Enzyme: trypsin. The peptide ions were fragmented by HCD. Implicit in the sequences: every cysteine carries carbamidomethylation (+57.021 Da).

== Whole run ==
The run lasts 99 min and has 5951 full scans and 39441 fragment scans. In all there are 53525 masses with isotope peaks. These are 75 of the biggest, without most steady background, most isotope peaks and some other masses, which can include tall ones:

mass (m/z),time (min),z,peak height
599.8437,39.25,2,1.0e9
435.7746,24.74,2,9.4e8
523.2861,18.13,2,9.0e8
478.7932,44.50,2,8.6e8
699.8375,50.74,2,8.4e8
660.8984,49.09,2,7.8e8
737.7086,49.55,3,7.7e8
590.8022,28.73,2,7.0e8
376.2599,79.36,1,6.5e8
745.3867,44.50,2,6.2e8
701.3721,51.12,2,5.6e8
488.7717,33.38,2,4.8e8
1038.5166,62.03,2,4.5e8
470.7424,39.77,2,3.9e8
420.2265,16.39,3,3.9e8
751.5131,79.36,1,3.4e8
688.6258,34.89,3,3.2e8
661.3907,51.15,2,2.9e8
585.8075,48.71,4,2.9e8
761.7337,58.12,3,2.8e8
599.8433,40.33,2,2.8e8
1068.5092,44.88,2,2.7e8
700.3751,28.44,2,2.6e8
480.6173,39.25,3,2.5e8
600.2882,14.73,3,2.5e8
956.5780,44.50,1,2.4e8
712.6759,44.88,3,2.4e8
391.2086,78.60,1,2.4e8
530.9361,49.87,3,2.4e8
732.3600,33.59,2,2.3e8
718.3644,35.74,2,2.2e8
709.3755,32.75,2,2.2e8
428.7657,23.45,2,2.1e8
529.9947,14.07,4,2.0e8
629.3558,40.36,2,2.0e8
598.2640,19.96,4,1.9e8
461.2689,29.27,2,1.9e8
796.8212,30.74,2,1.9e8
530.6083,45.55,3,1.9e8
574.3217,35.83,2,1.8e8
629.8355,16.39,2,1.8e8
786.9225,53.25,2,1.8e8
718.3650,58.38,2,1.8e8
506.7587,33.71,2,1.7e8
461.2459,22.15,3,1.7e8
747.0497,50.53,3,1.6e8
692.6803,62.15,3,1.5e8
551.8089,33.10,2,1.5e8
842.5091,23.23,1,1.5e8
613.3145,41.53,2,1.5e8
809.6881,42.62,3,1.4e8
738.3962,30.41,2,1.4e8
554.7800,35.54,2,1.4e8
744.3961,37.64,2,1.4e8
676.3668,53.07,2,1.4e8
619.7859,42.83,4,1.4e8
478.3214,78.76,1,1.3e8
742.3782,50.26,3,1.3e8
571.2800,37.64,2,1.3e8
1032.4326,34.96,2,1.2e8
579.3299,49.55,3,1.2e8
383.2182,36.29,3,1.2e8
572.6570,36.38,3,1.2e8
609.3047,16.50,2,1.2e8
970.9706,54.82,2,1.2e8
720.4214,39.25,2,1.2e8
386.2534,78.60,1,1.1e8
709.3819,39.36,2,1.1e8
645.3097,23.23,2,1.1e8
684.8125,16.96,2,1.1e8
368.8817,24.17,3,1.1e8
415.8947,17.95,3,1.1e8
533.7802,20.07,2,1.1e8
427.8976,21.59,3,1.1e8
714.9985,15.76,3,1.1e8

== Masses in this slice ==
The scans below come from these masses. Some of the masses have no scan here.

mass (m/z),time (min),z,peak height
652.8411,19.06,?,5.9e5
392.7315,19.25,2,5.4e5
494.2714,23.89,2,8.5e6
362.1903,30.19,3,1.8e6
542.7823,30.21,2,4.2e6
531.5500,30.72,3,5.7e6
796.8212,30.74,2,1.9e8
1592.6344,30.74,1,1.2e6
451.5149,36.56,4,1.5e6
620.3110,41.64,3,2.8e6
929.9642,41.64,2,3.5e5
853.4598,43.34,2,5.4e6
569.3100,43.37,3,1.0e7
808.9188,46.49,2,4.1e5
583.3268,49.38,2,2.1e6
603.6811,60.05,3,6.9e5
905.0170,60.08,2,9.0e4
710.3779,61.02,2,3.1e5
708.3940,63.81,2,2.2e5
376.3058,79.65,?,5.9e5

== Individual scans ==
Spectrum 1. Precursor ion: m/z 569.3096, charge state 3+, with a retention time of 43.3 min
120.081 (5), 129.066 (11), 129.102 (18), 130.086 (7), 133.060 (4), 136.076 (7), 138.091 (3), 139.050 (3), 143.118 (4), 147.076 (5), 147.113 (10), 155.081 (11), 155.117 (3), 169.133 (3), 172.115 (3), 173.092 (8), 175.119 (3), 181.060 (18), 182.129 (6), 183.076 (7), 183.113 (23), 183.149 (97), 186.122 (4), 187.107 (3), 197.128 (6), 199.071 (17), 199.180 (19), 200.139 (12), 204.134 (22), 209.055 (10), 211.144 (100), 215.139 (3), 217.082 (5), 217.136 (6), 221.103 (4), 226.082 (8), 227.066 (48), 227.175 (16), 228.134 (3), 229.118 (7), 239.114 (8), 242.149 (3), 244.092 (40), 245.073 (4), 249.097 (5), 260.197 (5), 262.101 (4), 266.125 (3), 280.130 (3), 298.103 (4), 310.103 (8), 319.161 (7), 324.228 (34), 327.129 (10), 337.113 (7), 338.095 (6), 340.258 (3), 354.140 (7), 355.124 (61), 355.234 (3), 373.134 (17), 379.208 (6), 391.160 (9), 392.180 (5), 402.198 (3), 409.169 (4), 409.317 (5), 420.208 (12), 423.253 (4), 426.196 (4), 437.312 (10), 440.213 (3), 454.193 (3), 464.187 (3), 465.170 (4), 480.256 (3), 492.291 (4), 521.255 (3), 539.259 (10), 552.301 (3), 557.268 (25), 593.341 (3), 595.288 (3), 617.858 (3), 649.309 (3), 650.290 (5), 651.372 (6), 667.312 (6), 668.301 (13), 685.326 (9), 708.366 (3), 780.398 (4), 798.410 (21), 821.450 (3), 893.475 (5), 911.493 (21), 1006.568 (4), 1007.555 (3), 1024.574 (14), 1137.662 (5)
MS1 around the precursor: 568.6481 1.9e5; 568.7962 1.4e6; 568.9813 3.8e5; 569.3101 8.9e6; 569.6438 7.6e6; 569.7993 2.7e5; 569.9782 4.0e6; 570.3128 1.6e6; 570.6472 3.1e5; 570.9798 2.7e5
Best match: EDQVPLIIIQHTDGK, 99%
Ion assignments:
129.102 y1-H2O
130.086 y1-NH3
147.113 y1
186.122 y2-H2O
187.107 y2-NH3
204.134 y2
217.082 a2
227.066 b2-H2O
245.073 b2
319.161 y3
324.228 int. PLI
340.258 int. LII
354.140 int. HTD
355.124 b3-H2O
355.234 int. IIQ
373.134 b3
379.208 int. IQH
402.198 y4-H2O
420.208 y4
437.312 int. PLII
440.213 int. DQVP
454.193 b4-H2O
480.256 int. IQHT
492.291 int. IIQH
539.259 y5-H2O
557.268 y5
617.858 y11++
667.312 y6-H2O
668.301 y6-NH3
685.326 y6
780.398 b14++
798.410 y7
893.475 y8-H2O
911.493 y8
1006.568 y9-H2O
1007.555 y9-NH3
1024.574 y9
1137.662 y10

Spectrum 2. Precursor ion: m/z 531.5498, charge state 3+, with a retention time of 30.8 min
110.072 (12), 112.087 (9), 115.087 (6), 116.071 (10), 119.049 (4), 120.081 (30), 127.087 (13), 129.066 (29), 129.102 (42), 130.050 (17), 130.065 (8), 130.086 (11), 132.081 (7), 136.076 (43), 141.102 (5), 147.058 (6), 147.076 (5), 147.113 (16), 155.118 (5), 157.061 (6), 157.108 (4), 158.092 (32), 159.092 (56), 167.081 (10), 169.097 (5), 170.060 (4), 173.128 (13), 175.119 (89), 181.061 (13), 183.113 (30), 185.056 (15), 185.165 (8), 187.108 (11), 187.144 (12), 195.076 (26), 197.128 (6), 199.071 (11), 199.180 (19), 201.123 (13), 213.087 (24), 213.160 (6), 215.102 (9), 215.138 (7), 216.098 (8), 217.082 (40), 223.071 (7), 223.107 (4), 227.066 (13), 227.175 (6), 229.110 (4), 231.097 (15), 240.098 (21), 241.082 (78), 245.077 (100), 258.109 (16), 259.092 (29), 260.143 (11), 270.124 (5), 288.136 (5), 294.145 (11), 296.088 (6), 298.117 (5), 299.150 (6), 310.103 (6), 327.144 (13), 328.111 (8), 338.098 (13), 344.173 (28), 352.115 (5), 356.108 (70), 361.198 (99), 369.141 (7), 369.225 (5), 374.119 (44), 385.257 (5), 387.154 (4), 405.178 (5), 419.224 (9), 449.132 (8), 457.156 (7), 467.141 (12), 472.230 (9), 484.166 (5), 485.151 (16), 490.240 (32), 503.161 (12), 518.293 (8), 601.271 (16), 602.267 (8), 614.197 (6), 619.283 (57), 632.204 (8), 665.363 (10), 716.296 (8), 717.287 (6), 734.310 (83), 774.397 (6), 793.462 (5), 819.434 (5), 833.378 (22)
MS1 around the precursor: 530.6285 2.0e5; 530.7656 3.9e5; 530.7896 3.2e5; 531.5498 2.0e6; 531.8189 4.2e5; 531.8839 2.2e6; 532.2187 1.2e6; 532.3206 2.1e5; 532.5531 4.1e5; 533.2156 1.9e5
Best match: EEDEEQVDEEWR, 99%
Ion assignments:
112.087 imm(R-NH3)
157.108 y1-H2O
158.092 y1-NH3
159.092 imm(W)
175.119 y1
187.108 int. VD-CO
215.102 int. VD
217.082 int. ED-CO
227.066 int. ED-H2O
231.097 a2
240.098 int. EQ-H2O
241.082 b2-H2O
245.077 int. ED
258.109 int. EQ
259.092 b2
344.173 y2-NH3
356.108 b3-H2O
361.198 y2
369.141 int. EEQ-H2O
374.119 b3
387.154 int. EEQ
472.230 y3-H2O
485.151 b4-H2O
490.240 y3
503.161 b4
601.271 y4-H2O
614.197 b5-H2O
619.283 y4
632.204 b5
716.296 y5-H2O
717.287 y5-NH3
734.310 y5
833.378 y6

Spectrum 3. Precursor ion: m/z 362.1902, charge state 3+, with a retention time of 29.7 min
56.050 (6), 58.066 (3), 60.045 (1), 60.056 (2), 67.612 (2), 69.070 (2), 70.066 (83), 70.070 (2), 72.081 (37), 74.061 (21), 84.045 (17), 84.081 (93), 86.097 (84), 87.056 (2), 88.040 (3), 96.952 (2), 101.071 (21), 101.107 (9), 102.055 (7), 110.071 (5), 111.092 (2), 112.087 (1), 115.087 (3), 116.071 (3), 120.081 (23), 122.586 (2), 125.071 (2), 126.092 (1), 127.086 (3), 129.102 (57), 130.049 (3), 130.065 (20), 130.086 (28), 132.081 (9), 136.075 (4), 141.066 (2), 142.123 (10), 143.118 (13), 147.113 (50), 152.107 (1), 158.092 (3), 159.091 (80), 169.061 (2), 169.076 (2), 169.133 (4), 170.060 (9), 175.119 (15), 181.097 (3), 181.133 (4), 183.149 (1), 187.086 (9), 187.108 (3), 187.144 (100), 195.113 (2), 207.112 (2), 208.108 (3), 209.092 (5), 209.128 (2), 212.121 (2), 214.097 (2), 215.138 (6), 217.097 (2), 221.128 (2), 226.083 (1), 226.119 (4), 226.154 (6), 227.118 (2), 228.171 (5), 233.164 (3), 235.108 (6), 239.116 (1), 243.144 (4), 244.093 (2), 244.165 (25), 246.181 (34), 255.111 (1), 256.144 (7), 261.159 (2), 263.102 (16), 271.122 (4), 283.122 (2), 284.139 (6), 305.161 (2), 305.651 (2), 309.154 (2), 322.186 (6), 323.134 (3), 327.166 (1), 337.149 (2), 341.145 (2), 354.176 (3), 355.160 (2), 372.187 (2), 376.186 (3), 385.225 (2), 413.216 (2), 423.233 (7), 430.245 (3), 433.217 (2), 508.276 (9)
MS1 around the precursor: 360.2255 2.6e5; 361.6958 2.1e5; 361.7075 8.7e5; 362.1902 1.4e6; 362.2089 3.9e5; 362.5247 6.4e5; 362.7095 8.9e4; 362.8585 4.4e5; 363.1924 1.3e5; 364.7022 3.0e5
Best match: KNEPWWPK, 95%
Ion assignments:
70.066 imm(P)
74.061 y1++
84.045 imm(E-H2O)
84.081 imm(K-NH3)
87.056 imm(N)
101.107 a1
102.055 imm(E)
122.586 y2++
129.102 y1-H2O
130.086 y1-NH3
147.113 y1
159.091 imm(W)
207.112 y3-NH3++
226.119 b2-NH3
226.154 y2-H2O
243.144 b2
244.165 y2
323.134 int. NEP-H2O
341.145 int. NEP
354.176 b3-H2O
355.160 b3-NH3
372.187 b3
413.216 y3-NH3
430.245 y3

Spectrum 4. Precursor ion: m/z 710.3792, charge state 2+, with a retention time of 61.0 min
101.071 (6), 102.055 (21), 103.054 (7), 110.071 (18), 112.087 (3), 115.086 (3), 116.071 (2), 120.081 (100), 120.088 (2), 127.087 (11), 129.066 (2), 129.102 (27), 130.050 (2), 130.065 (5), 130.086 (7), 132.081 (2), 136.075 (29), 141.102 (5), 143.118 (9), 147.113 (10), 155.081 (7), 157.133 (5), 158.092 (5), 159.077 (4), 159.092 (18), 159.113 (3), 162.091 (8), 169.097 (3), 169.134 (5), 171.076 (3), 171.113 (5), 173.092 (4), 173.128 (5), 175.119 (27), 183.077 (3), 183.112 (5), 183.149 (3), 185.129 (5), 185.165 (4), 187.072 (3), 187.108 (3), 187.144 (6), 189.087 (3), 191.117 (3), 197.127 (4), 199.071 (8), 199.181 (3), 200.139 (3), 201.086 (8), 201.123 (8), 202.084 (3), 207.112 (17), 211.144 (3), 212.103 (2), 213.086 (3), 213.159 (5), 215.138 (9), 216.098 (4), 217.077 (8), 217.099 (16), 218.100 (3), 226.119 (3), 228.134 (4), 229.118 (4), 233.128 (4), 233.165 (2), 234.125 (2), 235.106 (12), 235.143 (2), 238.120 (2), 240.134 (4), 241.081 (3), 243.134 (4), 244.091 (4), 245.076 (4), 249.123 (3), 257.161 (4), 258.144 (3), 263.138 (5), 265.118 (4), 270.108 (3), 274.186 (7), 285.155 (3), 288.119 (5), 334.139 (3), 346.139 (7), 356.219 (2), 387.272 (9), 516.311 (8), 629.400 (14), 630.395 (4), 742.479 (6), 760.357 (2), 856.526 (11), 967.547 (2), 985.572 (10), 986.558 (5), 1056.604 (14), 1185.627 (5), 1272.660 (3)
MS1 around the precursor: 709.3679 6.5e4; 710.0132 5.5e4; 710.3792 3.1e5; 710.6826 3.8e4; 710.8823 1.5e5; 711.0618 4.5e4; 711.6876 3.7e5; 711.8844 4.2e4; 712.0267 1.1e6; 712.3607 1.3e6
Best match: FSEAENLLEIVR, 99%
Ion assignments:
102.055 imm(E)
112.087 imm(R-NH3)
120.081 imm(F)
158.092 y1-NH3
175.119 y1
207.112 a2
217.099 b2-H2O
218.100 b2-H2O iso1
235.106 b2
257.161 y2-NH3
270.108 int. SEA-H2O
274.186 y2
288.119 int. SEA
346.139 b3-H2O
356.219 int. LLE
387.272 y3
516.311 y4
629.400 y5
742.479 y6
856.526 y7
967.547 y8-H2O
985.572 y8
1056.604 y9
1185.627 y10
1272.660 y11

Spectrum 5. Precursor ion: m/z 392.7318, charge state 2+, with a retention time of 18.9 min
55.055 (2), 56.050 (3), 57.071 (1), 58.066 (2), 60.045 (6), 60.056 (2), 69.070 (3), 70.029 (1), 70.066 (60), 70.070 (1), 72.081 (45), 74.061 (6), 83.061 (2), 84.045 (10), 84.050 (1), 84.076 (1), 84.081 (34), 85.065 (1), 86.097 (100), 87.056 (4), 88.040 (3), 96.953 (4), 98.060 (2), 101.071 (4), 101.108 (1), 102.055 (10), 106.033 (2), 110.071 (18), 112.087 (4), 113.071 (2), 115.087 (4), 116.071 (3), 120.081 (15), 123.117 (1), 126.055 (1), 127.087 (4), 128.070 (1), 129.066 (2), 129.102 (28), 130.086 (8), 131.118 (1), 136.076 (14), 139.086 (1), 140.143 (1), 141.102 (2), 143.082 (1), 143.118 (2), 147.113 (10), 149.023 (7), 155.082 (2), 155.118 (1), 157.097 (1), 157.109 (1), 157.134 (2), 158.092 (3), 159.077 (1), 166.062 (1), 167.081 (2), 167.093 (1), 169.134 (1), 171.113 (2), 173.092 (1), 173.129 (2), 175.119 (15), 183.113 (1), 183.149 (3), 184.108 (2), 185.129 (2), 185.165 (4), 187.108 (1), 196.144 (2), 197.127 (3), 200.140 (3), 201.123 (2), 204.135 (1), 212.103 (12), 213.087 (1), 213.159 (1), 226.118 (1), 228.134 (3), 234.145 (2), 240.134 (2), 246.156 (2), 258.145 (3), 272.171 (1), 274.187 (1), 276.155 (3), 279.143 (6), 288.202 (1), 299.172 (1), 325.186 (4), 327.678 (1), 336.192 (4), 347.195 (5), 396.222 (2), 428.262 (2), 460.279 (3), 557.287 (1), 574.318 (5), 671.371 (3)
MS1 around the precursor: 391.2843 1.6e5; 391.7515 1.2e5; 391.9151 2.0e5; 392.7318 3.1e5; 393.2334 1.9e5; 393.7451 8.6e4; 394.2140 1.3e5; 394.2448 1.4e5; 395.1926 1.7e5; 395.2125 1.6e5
Best match: LPNIAEK, 99%
Ion assignments:
70.066 imm(P)
84.045 imm(E-H2O)
84.081 imm(K-NH3)
86.097 imm(L/I)
87.056 imm(N)
101.108 imm(K)
102.055 imm(E)
129.102 y1-H2O
130.086 y1-NH3
147.113 y1
183.149 a2
258.145 y2-H2O
276.155 y2
299.172 int. NIA
325.186 b3
327.678 y6-NH3++
336.192 y6++
347.195 y3
396.222 int. PNIA
460.279 y4
557.287 y5-NH3
574.318 y5
671.371 y6

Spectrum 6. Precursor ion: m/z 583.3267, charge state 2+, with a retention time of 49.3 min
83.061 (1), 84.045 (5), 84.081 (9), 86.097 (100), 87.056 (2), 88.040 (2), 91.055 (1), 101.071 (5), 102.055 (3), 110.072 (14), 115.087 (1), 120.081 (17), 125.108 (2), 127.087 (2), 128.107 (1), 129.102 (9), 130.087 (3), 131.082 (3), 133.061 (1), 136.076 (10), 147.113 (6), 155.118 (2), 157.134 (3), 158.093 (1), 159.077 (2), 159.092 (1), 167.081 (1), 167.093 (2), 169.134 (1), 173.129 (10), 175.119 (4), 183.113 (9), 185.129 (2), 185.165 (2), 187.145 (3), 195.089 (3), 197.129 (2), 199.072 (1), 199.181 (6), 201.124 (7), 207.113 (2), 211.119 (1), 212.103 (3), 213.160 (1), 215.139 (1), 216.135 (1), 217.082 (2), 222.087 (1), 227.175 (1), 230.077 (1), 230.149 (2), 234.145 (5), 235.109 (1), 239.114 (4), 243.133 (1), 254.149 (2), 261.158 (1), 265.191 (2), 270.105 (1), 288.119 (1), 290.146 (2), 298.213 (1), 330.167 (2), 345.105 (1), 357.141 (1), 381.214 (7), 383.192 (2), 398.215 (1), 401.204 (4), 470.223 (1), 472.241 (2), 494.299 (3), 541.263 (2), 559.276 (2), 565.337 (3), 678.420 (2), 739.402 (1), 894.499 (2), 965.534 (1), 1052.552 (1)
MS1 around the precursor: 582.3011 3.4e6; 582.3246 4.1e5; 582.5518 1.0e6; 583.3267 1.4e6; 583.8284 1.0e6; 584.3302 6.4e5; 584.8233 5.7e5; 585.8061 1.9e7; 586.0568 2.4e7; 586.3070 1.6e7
Best match: LSASELAIFSK, 98%
Ion assignments:
84.045 imm(E-H2O)
84.081 imm(K-NH3)
86.097 imm(L/I)
102.055 imm(E)
120.081 imm(F)
129.102 y1-H2O
130.087 y1-NH3
131.082 int. SA-CO
147.113 y1
157.134 int. LA-CO
159.077 int. SA
173.129 a2
183.113 b2-H2O
185.129 int. LA
199.072 int. SE-H2O
201.124 b2
207.113 int. FS-CO
215.139 int. EL-CO
216.135 y2-H2O
217.082 int. SE
234.145 y2
235.109 int. FS
243.133 int. EL
254.149 b3-H2O
261.158 int. IF
288.119 int. ASE
298.213 int. LAI
330.167 int. SEL
381.214 y3
401.204 int. ASEL
470.223 b5-H2O
494.299 y4
565.337 y5
678.420 y6
894.499 y8
965.534 y9

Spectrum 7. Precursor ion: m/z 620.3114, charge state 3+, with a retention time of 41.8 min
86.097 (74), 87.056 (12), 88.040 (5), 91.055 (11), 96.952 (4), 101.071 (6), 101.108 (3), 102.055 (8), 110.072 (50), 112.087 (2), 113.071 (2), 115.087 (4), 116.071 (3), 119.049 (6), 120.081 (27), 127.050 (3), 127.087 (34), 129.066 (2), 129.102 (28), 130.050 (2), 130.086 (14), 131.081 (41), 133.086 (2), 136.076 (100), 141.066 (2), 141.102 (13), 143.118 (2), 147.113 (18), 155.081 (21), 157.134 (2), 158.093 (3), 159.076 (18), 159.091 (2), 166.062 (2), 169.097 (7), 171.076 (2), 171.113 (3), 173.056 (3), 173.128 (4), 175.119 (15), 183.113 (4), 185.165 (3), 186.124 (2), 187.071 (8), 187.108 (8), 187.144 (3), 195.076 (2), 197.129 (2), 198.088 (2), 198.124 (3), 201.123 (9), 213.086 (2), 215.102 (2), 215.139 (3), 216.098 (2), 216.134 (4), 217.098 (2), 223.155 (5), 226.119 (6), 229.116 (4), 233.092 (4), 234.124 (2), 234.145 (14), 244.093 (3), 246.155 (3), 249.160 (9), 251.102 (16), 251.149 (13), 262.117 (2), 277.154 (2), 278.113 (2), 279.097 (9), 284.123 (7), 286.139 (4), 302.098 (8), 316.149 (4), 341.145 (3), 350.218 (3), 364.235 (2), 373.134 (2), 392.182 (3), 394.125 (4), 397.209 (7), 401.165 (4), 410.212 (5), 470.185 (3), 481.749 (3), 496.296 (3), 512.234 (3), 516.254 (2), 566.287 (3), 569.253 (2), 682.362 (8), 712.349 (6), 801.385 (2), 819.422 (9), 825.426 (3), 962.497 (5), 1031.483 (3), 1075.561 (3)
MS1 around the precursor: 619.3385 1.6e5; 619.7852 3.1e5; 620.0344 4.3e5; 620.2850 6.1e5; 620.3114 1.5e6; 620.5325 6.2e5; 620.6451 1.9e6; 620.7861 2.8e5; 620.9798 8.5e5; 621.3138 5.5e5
Best match: SAGPADGEVIHLTVDYSK, 99%
Ion assignments:
86.097 imm(L/I)
88.040 imm(D)
101.071 int. AG-CO
101.108 imm(K)
102.055 imm(E)
110.072 imm(H)
127.087 int. GP-CO
129.066 int. AG
129.102 y1-H2O
130.086 y1-NH3
131.081 a2
136.076 imm(Y)
141.066 b2-H2O
141.102 int. PA-CO
147.113 y1
155.081 int. GP
159.076 b2
169.097 int. PA
173.056 int. DG
173.128 int. TV-CO
183.113 int. TV-H2O
187.071 int. AD
187.108 int. VD-CO
187.144 int. LT-CO
197.129 int. LT-H2O
198.088 b3-H2O
201.123 int. TV
215.102 int. VD
215.139 int. LT
216.098 b3
216.134 y2-H2O
223.155 int. IH-CO
226.119 int. AGP
229.116 int. EV
233.092 int. YS-H2O
234.145 y2
244.093 int. ADG
251.102 int. YS
251.149 int. IH
279.097 int. DY
284.123 int. PAD
286.139 int. GEV
302.098 int. DGE
316.149 int. TVD
341.145 int. GPAD
350.218 int. VIH
364.235 int. IHL
373.134 int. ADGE
397.209 y3
401.165 int. DGEV
470.185 int. PADGE
481.749 y8++
512.234 y4
569.253 int. PADGEV
712.349 y6
825.426 y7
962.497 y8

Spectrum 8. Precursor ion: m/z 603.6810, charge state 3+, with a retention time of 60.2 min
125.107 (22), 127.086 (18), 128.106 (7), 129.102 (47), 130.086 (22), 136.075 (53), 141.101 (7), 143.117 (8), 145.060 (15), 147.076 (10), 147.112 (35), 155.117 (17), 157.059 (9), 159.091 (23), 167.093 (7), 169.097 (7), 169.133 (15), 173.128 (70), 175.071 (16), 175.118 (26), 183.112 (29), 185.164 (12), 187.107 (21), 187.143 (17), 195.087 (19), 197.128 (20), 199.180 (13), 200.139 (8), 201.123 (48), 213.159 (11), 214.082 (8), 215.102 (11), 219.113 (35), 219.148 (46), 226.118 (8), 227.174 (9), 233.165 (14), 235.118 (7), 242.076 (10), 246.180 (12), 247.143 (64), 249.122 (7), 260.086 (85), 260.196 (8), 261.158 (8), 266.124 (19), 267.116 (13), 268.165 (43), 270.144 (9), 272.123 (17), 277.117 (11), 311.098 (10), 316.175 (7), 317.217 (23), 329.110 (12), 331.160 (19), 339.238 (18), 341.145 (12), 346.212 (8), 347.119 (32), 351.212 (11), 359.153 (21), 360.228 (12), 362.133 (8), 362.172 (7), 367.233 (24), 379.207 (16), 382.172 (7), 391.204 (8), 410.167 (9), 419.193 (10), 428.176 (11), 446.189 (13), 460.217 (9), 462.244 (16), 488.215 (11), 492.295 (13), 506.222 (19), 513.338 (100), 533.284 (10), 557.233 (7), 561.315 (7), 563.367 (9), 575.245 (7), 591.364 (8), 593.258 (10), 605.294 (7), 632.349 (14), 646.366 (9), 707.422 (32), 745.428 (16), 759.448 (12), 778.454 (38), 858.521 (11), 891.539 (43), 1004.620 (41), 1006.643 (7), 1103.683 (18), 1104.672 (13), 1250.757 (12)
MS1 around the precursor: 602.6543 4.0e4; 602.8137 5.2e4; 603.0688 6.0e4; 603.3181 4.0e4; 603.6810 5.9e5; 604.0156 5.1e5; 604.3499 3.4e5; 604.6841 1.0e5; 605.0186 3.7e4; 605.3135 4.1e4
Best match: LSSGDVFVILAGHPVAVK, 99%
Ion assignments:
129.102 y1-H2O
130.086 y1-NH3
147.112 y1
173.128 a2
183.112 b2-H2O
201.123 b2
242.076 int. SGD-H2O
246.180 y2
260.086 int. SGD
266.124 int. AGH
268.165 int. PVA
270.144 b3-H2O
272.123 int. GDV
317.217 y3
346.212 int. VFV
347.119 int. SSGD
359.153 int. SGDV
360.228 int. FVI
362.172 int. DVF
367.233 int. PVAV
379.207 int. LAGH
391.204 int. GHPV
419.193 int. GDVF
513.338 y5
707.422 y7
778.454 y8
891.539 y9
1004.620 y10
1103.683 y11
1250.757 y12

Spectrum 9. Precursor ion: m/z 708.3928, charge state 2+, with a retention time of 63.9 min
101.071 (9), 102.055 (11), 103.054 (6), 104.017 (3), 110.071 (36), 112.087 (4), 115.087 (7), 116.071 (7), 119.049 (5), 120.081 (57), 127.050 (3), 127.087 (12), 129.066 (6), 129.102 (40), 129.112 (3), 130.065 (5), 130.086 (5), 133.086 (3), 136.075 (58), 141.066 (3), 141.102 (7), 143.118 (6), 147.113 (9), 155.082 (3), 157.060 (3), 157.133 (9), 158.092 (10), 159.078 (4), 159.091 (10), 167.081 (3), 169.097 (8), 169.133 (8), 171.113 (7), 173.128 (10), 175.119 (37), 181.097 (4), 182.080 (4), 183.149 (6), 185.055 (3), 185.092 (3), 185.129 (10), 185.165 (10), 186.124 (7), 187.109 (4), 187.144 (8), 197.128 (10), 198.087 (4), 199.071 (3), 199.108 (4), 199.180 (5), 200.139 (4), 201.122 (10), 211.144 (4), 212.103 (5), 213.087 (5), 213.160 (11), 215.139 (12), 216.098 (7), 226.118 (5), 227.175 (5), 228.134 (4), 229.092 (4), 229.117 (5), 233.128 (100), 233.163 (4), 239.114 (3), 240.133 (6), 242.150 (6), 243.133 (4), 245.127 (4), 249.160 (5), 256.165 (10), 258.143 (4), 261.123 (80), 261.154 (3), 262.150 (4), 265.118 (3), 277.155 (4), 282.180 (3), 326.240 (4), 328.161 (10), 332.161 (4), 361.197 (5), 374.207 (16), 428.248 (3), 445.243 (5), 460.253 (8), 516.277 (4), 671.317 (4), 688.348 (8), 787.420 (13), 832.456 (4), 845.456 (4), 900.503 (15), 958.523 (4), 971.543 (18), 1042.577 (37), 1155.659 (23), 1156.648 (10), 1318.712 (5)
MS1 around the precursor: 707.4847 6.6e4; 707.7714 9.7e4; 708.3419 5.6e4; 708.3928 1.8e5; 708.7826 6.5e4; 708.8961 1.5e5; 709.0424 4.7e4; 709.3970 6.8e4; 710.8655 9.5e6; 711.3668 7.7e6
Best match: PYIAALVNNVWR, 99%
Ion assignments:
112.087 imm(R-NH3)
129.112 imm(R)
136.075 imm(Y)
157.133 int. IA-CO
158.092 y1-NH3
159.091 imm(W)
175.119 y1
185.129 int. IA
185.165 int. LV-CO
213.160 int. LV
229.092 int. NN
233.128 a2
249.160 int. YI-CO
256.165 int. IAA
261.123 b2
277.155 int. YI
328.161 int. VNN
361.197 y2
374.207 b3
445.243 b4
516.277 b5
671.317 y5-NH3
688.348 y5
787.420 y6
900.503 y7
971.543 y8
1042.577 y9
1155.659 y10
1318.712 y11

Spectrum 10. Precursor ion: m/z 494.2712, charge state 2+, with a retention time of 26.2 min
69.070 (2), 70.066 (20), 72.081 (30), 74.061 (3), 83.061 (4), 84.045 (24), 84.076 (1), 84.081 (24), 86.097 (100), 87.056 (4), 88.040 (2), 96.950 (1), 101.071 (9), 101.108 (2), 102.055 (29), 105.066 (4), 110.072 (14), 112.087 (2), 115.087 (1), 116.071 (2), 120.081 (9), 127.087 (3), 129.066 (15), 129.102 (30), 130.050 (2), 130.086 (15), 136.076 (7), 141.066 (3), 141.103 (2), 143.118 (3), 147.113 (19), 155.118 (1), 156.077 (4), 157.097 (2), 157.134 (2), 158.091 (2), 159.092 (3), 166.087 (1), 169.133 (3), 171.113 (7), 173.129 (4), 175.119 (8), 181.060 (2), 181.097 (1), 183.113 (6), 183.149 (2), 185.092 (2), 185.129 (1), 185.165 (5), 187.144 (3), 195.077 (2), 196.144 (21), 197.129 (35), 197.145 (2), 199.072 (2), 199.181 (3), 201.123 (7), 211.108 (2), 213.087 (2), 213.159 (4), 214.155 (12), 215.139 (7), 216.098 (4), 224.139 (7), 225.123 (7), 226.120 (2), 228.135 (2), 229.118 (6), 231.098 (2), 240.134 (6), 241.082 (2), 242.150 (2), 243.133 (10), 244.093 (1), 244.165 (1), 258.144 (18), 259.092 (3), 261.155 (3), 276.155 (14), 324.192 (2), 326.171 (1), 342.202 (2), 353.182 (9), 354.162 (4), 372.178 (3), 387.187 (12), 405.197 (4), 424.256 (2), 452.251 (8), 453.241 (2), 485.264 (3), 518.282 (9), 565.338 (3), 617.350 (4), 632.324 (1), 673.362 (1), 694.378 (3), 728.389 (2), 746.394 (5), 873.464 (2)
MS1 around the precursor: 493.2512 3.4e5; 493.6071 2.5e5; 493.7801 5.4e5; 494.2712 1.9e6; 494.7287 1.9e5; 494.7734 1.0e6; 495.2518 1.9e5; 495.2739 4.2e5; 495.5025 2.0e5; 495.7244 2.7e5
Best match: QIEVLEEK, 99%
Ion assignments:
72.081 imm(V)
84.045 imm(E-H2O)
84.081 imm(K-NH3)
86.097 imm(L/I)
101.071 a1
101.108 imm(K)
102.055 imm(E)
129.102 y1-H2O
130.086 y1-NH3
147.113 y1
185.165 int. VL-CO
201.123 int. EV-CO
211.108 int. EV-H2O
213.159 int. VL
214.155 a2
215.139 int. IE-CO
224.139 b2-H2O
225.123 b2-NH3
229.118 int. EV
231.098 int. EE-CO
241.082 int. EE-H2O
242.150 b2
243.133 int. IE
258.144 y2-H2O
259.092 int. EE
276.155 y2
324.192 int. IEV-H2O
342.202 int. IEV
353.182 b3-H2O
354.162 b3-NH3
372.178 int. LEE
387.187 y3-H2O
405.197 y3
452.251 b4-H2O
485.264 prec-H2O++
518.282 y4
565.338 b5-H2O
617.350 y5
694.378 b6-H2O
728.389 y6-H2O
746.394 y6

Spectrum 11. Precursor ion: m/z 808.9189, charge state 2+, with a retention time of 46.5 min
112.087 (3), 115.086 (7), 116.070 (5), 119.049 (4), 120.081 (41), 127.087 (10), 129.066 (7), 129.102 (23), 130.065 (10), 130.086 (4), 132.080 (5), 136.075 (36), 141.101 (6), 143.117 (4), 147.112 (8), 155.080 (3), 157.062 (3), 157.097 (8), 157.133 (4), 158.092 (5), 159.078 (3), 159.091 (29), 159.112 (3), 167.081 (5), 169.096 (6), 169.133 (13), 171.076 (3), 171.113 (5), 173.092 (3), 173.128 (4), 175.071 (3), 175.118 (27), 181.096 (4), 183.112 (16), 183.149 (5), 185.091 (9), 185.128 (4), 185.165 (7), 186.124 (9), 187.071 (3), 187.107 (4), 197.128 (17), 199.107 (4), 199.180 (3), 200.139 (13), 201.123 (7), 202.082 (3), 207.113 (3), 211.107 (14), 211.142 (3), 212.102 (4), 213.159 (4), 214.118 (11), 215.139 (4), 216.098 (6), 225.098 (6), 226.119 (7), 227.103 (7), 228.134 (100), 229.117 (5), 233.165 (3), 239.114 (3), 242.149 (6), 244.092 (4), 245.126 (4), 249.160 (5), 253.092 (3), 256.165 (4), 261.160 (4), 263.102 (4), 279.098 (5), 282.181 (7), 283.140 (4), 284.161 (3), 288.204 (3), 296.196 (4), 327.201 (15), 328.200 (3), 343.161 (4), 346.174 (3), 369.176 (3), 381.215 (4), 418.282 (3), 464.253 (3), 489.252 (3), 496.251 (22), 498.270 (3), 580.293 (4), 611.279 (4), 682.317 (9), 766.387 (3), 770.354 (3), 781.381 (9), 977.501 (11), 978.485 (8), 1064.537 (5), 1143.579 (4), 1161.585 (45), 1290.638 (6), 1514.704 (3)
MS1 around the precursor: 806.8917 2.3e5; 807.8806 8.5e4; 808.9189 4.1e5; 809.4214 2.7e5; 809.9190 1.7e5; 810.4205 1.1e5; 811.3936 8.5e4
Best match: LNVEPSPVVADFSSR, 99%
Ion assignments:
112.087 imm(R-NH3)
120.081 imm(F)
143.117 int. VA-CO
157.062 int. SS-H2O
157.097 int. PS-CO
158.092 y1-NH3
159.078 int. AD-CO
167.081 int. PS-H2O
169.133 int. PV-CO
171.113 int. VA
175.071 int. SS
175.118 y1
185.091 int. PS
186.124 int. NV-CO
187.071 int. AD
197.128 int. PV
199.107 int. EP-CO
200.139 a2
201.123 int. VE-CO
211.107 b2-NH3
214.118 int. NV
227.103 int. EP
228.134 b2
229.117 int. VE
245.126 y2-NH3
263.102 int. DF
284.161 int. SPV
296.196 int. PVV
327.201 b3
343.161 int. NVE
381.215 int. PSPV
489.252 y9++
496.251 y4
611.279 y5
682.317 y6
781.381 y7
977.501 y9
1064.537 y10
1143.579 y11-H2O
1161.585 y11
1290.638 y12

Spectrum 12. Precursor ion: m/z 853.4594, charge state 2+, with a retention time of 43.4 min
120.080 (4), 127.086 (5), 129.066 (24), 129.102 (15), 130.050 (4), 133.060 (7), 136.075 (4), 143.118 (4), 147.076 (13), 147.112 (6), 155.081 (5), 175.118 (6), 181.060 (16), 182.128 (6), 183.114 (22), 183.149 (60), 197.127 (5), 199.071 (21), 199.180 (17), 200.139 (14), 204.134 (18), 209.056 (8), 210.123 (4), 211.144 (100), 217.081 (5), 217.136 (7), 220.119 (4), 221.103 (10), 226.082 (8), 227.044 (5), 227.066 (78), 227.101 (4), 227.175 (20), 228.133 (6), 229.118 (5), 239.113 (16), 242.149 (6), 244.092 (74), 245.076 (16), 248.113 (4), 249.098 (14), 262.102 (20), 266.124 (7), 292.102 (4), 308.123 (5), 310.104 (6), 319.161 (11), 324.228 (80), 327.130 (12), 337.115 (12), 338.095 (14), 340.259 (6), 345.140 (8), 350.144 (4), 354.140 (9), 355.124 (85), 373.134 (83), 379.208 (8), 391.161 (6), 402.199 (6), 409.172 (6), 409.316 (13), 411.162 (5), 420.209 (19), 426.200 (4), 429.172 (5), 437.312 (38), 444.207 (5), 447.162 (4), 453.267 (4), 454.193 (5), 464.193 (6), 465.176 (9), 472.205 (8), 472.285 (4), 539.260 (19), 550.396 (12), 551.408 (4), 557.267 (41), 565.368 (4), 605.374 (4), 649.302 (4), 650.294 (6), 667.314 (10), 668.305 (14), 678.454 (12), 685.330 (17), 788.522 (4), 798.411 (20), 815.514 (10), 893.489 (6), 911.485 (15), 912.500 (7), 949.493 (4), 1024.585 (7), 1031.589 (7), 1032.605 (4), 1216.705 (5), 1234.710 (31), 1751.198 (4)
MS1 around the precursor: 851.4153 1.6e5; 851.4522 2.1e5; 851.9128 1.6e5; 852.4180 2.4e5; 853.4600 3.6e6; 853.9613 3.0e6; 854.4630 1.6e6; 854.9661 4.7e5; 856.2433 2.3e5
Same neutral mass as scan 1, at another charge and at about the same time. The peaks in common include scan 1's y2, y3, y4, y5, y6, y7, y8 and y9.
Best match: EDQVPLIIIQHTDGK, 99%
Ion assignments:
129.102 y1-H2O
147.112 y1
204.134 y2
217.081 a2
227.066 b2-H2O
245.076 b2
319.161 y3
324.228 int. PLI
340.259 int. LII
345.140 a3
354.140 int. HTD
355.124 b3-H2O
373.134 b3
379.208 int. IQH
402.199 y4-H2O
411.162 int. HTDG
420.209 y4
437.312 int. PLII
444.207 a4
454.193 b4-H2O
472.205 b4
539.260 y5-H2O
550.396 int. PLIII
557.267 y5
667.314 y6-H2O
668.305 y6-NH3
678.454 int. PLIIIQ
685.330 y6
798.411 y7
893.489 y8-H2O
911.485 y8
1024.585 y9
1216.705 y11-H2O
1234.710 y11

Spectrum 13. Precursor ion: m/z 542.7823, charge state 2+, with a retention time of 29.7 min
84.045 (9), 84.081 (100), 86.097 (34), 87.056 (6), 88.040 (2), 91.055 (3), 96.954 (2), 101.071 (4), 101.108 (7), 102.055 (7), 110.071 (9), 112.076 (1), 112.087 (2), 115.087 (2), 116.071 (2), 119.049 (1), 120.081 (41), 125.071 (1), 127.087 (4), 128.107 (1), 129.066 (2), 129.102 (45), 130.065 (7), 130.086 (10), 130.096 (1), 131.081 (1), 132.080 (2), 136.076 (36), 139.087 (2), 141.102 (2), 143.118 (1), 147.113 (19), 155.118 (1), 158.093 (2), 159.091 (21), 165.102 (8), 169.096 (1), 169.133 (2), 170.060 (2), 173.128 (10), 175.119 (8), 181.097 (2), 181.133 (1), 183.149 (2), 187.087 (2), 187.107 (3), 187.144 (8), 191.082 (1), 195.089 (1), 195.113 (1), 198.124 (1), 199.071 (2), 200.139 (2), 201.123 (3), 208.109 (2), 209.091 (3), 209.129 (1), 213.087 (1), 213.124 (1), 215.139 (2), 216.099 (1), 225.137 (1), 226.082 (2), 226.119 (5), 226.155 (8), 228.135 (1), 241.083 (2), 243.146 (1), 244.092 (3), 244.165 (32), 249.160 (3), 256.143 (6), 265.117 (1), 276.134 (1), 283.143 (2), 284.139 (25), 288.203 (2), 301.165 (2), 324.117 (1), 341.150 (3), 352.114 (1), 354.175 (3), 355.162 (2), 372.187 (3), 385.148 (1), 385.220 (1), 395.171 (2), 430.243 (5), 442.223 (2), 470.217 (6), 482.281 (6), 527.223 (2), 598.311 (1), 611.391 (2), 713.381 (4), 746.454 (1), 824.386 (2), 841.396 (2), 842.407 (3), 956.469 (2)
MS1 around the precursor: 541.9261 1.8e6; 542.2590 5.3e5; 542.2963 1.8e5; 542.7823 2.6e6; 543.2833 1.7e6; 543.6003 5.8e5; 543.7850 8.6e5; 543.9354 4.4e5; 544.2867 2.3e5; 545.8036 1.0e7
The same neutral mass as scan 3, at another charge and at about the same time. Recurring here: scan 3's b2, b3, y1, y2 and y3.
Best match: KNEPWWPK, 99%
Ion assignments:
84.045 imm(E-H2O)
84.081 imm(K-NH3)
87.056 imm(N)
101.108 a1
102.055 imm(E)
129.102 y1-H2O
130.086 y1-NH3
147.113 y1
159.091 imm(W)
225.137 b2-H2O
226.119 b2-NH3
226.155 y2-H2O
243.146 b2
244.165 y2
354.175 b3-H2O
355.162 b3-NH3
372.187 b3
430.243 y3
470.217 y7-NH3++
527.223 int. NEPW
598.311 y4-H2O
713.381 y5
824.386 b6-NH3
841.396 b6
842.407 y6
956.469 y7

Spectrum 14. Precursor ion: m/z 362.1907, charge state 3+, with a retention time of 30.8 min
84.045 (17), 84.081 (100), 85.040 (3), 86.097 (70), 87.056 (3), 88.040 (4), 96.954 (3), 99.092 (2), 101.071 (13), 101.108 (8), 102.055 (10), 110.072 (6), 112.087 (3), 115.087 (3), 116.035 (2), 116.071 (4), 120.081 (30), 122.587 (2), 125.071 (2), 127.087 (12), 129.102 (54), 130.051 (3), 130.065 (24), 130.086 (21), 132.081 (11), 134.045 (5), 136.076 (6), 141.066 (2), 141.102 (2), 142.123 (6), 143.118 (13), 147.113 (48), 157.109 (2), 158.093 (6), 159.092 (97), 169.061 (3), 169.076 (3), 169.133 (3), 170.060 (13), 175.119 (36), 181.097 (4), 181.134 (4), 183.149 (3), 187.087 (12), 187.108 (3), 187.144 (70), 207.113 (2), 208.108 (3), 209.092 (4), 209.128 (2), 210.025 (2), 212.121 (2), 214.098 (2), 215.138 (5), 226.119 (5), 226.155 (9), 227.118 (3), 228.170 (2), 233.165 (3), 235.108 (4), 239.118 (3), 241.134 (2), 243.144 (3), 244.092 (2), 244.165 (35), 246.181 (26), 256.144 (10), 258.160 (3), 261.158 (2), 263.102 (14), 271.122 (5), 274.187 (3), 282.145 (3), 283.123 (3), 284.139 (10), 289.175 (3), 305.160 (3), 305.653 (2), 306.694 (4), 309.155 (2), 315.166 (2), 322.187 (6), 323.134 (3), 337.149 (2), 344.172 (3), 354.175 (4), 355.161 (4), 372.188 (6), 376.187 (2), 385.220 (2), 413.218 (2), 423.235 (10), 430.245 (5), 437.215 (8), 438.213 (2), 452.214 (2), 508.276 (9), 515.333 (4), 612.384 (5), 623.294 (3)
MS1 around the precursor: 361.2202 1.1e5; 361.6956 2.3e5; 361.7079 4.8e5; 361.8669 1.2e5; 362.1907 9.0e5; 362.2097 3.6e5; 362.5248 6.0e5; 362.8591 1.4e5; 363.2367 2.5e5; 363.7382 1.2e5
Same neutral mass as scan 13, in a different charge state. Shared peaks include that scan's b2, b3, y1, y2 and y3.
Best match: KNEPWWPK, 85%
Ion assignments:
84.045 imm(E-H2O)
84.081 imm(K-NH3)
87.056 imm(N)
101.108 a1
102.055 imm(E)
122.587 y2++
129.102 y1-H2O
130.086 y1-NH3
147.113 y1
159.092 imm(W)
207.113 y3-NH3++
226.119 b2-NH3
226.155 y2-H2O
243.144 b2
244.165 y2
354.175 b3-H2O
355.161 b3-NH3
372.188 b3
413.218 y3-NH3
430.245 y3
452.214 b4-NH3

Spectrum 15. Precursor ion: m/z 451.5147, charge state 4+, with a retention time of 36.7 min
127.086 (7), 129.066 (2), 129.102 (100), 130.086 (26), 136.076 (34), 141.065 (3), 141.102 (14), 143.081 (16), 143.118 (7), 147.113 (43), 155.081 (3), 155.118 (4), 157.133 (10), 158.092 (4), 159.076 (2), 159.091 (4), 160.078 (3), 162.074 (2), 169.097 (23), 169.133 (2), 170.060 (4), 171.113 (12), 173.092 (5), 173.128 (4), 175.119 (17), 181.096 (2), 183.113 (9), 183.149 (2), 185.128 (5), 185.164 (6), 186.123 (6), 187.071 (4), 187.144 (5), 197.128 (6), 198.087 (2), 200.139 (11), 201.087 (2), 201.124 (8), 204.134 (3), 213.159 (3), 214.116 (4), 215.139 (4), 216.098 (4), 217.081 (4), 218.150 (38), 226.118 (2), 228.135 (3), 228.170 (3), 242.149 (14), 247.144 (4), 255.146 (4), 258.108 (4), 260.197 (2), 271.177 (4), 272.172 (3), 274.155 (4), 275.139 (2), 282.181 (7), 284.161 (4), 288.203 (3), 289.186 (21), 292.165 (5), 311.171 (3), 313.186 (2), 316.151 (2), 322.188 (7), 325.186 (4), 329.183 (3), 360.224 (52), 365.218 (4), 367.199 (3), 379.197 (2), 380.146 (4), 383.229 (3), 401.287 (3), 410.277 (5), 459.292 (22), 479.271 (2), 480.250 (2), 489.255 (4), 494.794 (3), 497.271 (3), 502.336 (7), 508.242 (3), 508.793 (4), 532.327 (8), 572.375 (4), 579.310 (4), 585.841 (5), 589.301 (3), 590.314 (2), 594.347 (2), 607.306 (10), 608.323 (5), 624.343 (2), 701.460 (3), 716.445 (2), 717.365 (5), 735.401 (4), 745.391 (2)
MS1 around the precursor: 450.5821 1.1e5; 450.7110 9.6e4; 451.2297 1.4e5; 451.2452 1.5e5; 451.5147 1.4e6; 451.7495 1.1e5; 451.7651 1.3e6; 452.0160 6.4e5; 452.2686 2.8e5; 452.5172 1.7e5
Best match: KYSEVKPALTNLVAAAK, 99%
Ion assignments:
129.102 y1-H2O
130.086 y1-NH3
136.076 imm(Y)
147.113 y1
181.096 b3-H2O++
200.139 y2-H2O
201.124 y2-NH3
218.150 y2
242.149 int. VAA
271.177 y3-H2O
274.155 b2-H2O
275.139 b2-NH3
282.181 int. PAL
289.186 y3
292.165 b2
311.171 int. LTN-H2O
313.186 int. VAAA
316.151 int. SEV
329.183 int. LTN
360.224 y4
379.197 b3
380.146 int. YSE
383.229 int. PALT
410.277 int. KPAL
459.292 y5
497.271 int. PALTN
508.242 b4
508.793 b9++
572.375 y6
579.310 a5
589.301 b5-H2O
607.306 b5
735.401 b6

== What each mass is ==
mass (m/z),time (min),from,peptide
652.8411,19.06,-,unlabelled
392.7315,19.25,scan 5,LPNIAEK
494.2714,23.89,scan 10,QIEVLEEK
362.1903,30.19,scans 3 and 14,KNEPWWPK
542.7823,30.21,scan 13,KNEPWWPK
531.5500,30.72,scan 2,EEDEEQVDEEWR
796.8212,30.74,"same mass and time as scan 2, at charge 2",EEDEEQVDEEWR
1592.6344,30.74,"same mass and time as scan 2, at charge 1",EEDEEQVDEEWR
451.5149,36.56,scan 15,KYSEVKPALTNLVAAAK
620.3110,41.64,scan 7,SAGPADGEVIHLTVDYSK
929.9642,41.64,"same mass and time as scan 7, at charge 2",SAGPADGEVIHLTVDYSK
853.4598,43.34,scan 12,EDQVPLIIIQHTDGK
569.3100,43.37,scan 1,EDQVPLIIIQHTDGK
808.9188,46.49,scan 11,LNVEPSPVVADFSSR
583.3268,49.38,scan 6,LSASELAIFSK
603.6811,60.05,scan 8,LSSGDVFVILAGHPVAVK
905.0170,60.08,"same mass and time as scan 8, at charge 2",LSSGDVFVILAGHPVAVK
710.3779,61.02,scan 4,FSEAENLLEIVR
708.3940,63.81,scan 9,PYIAALVNNVWR
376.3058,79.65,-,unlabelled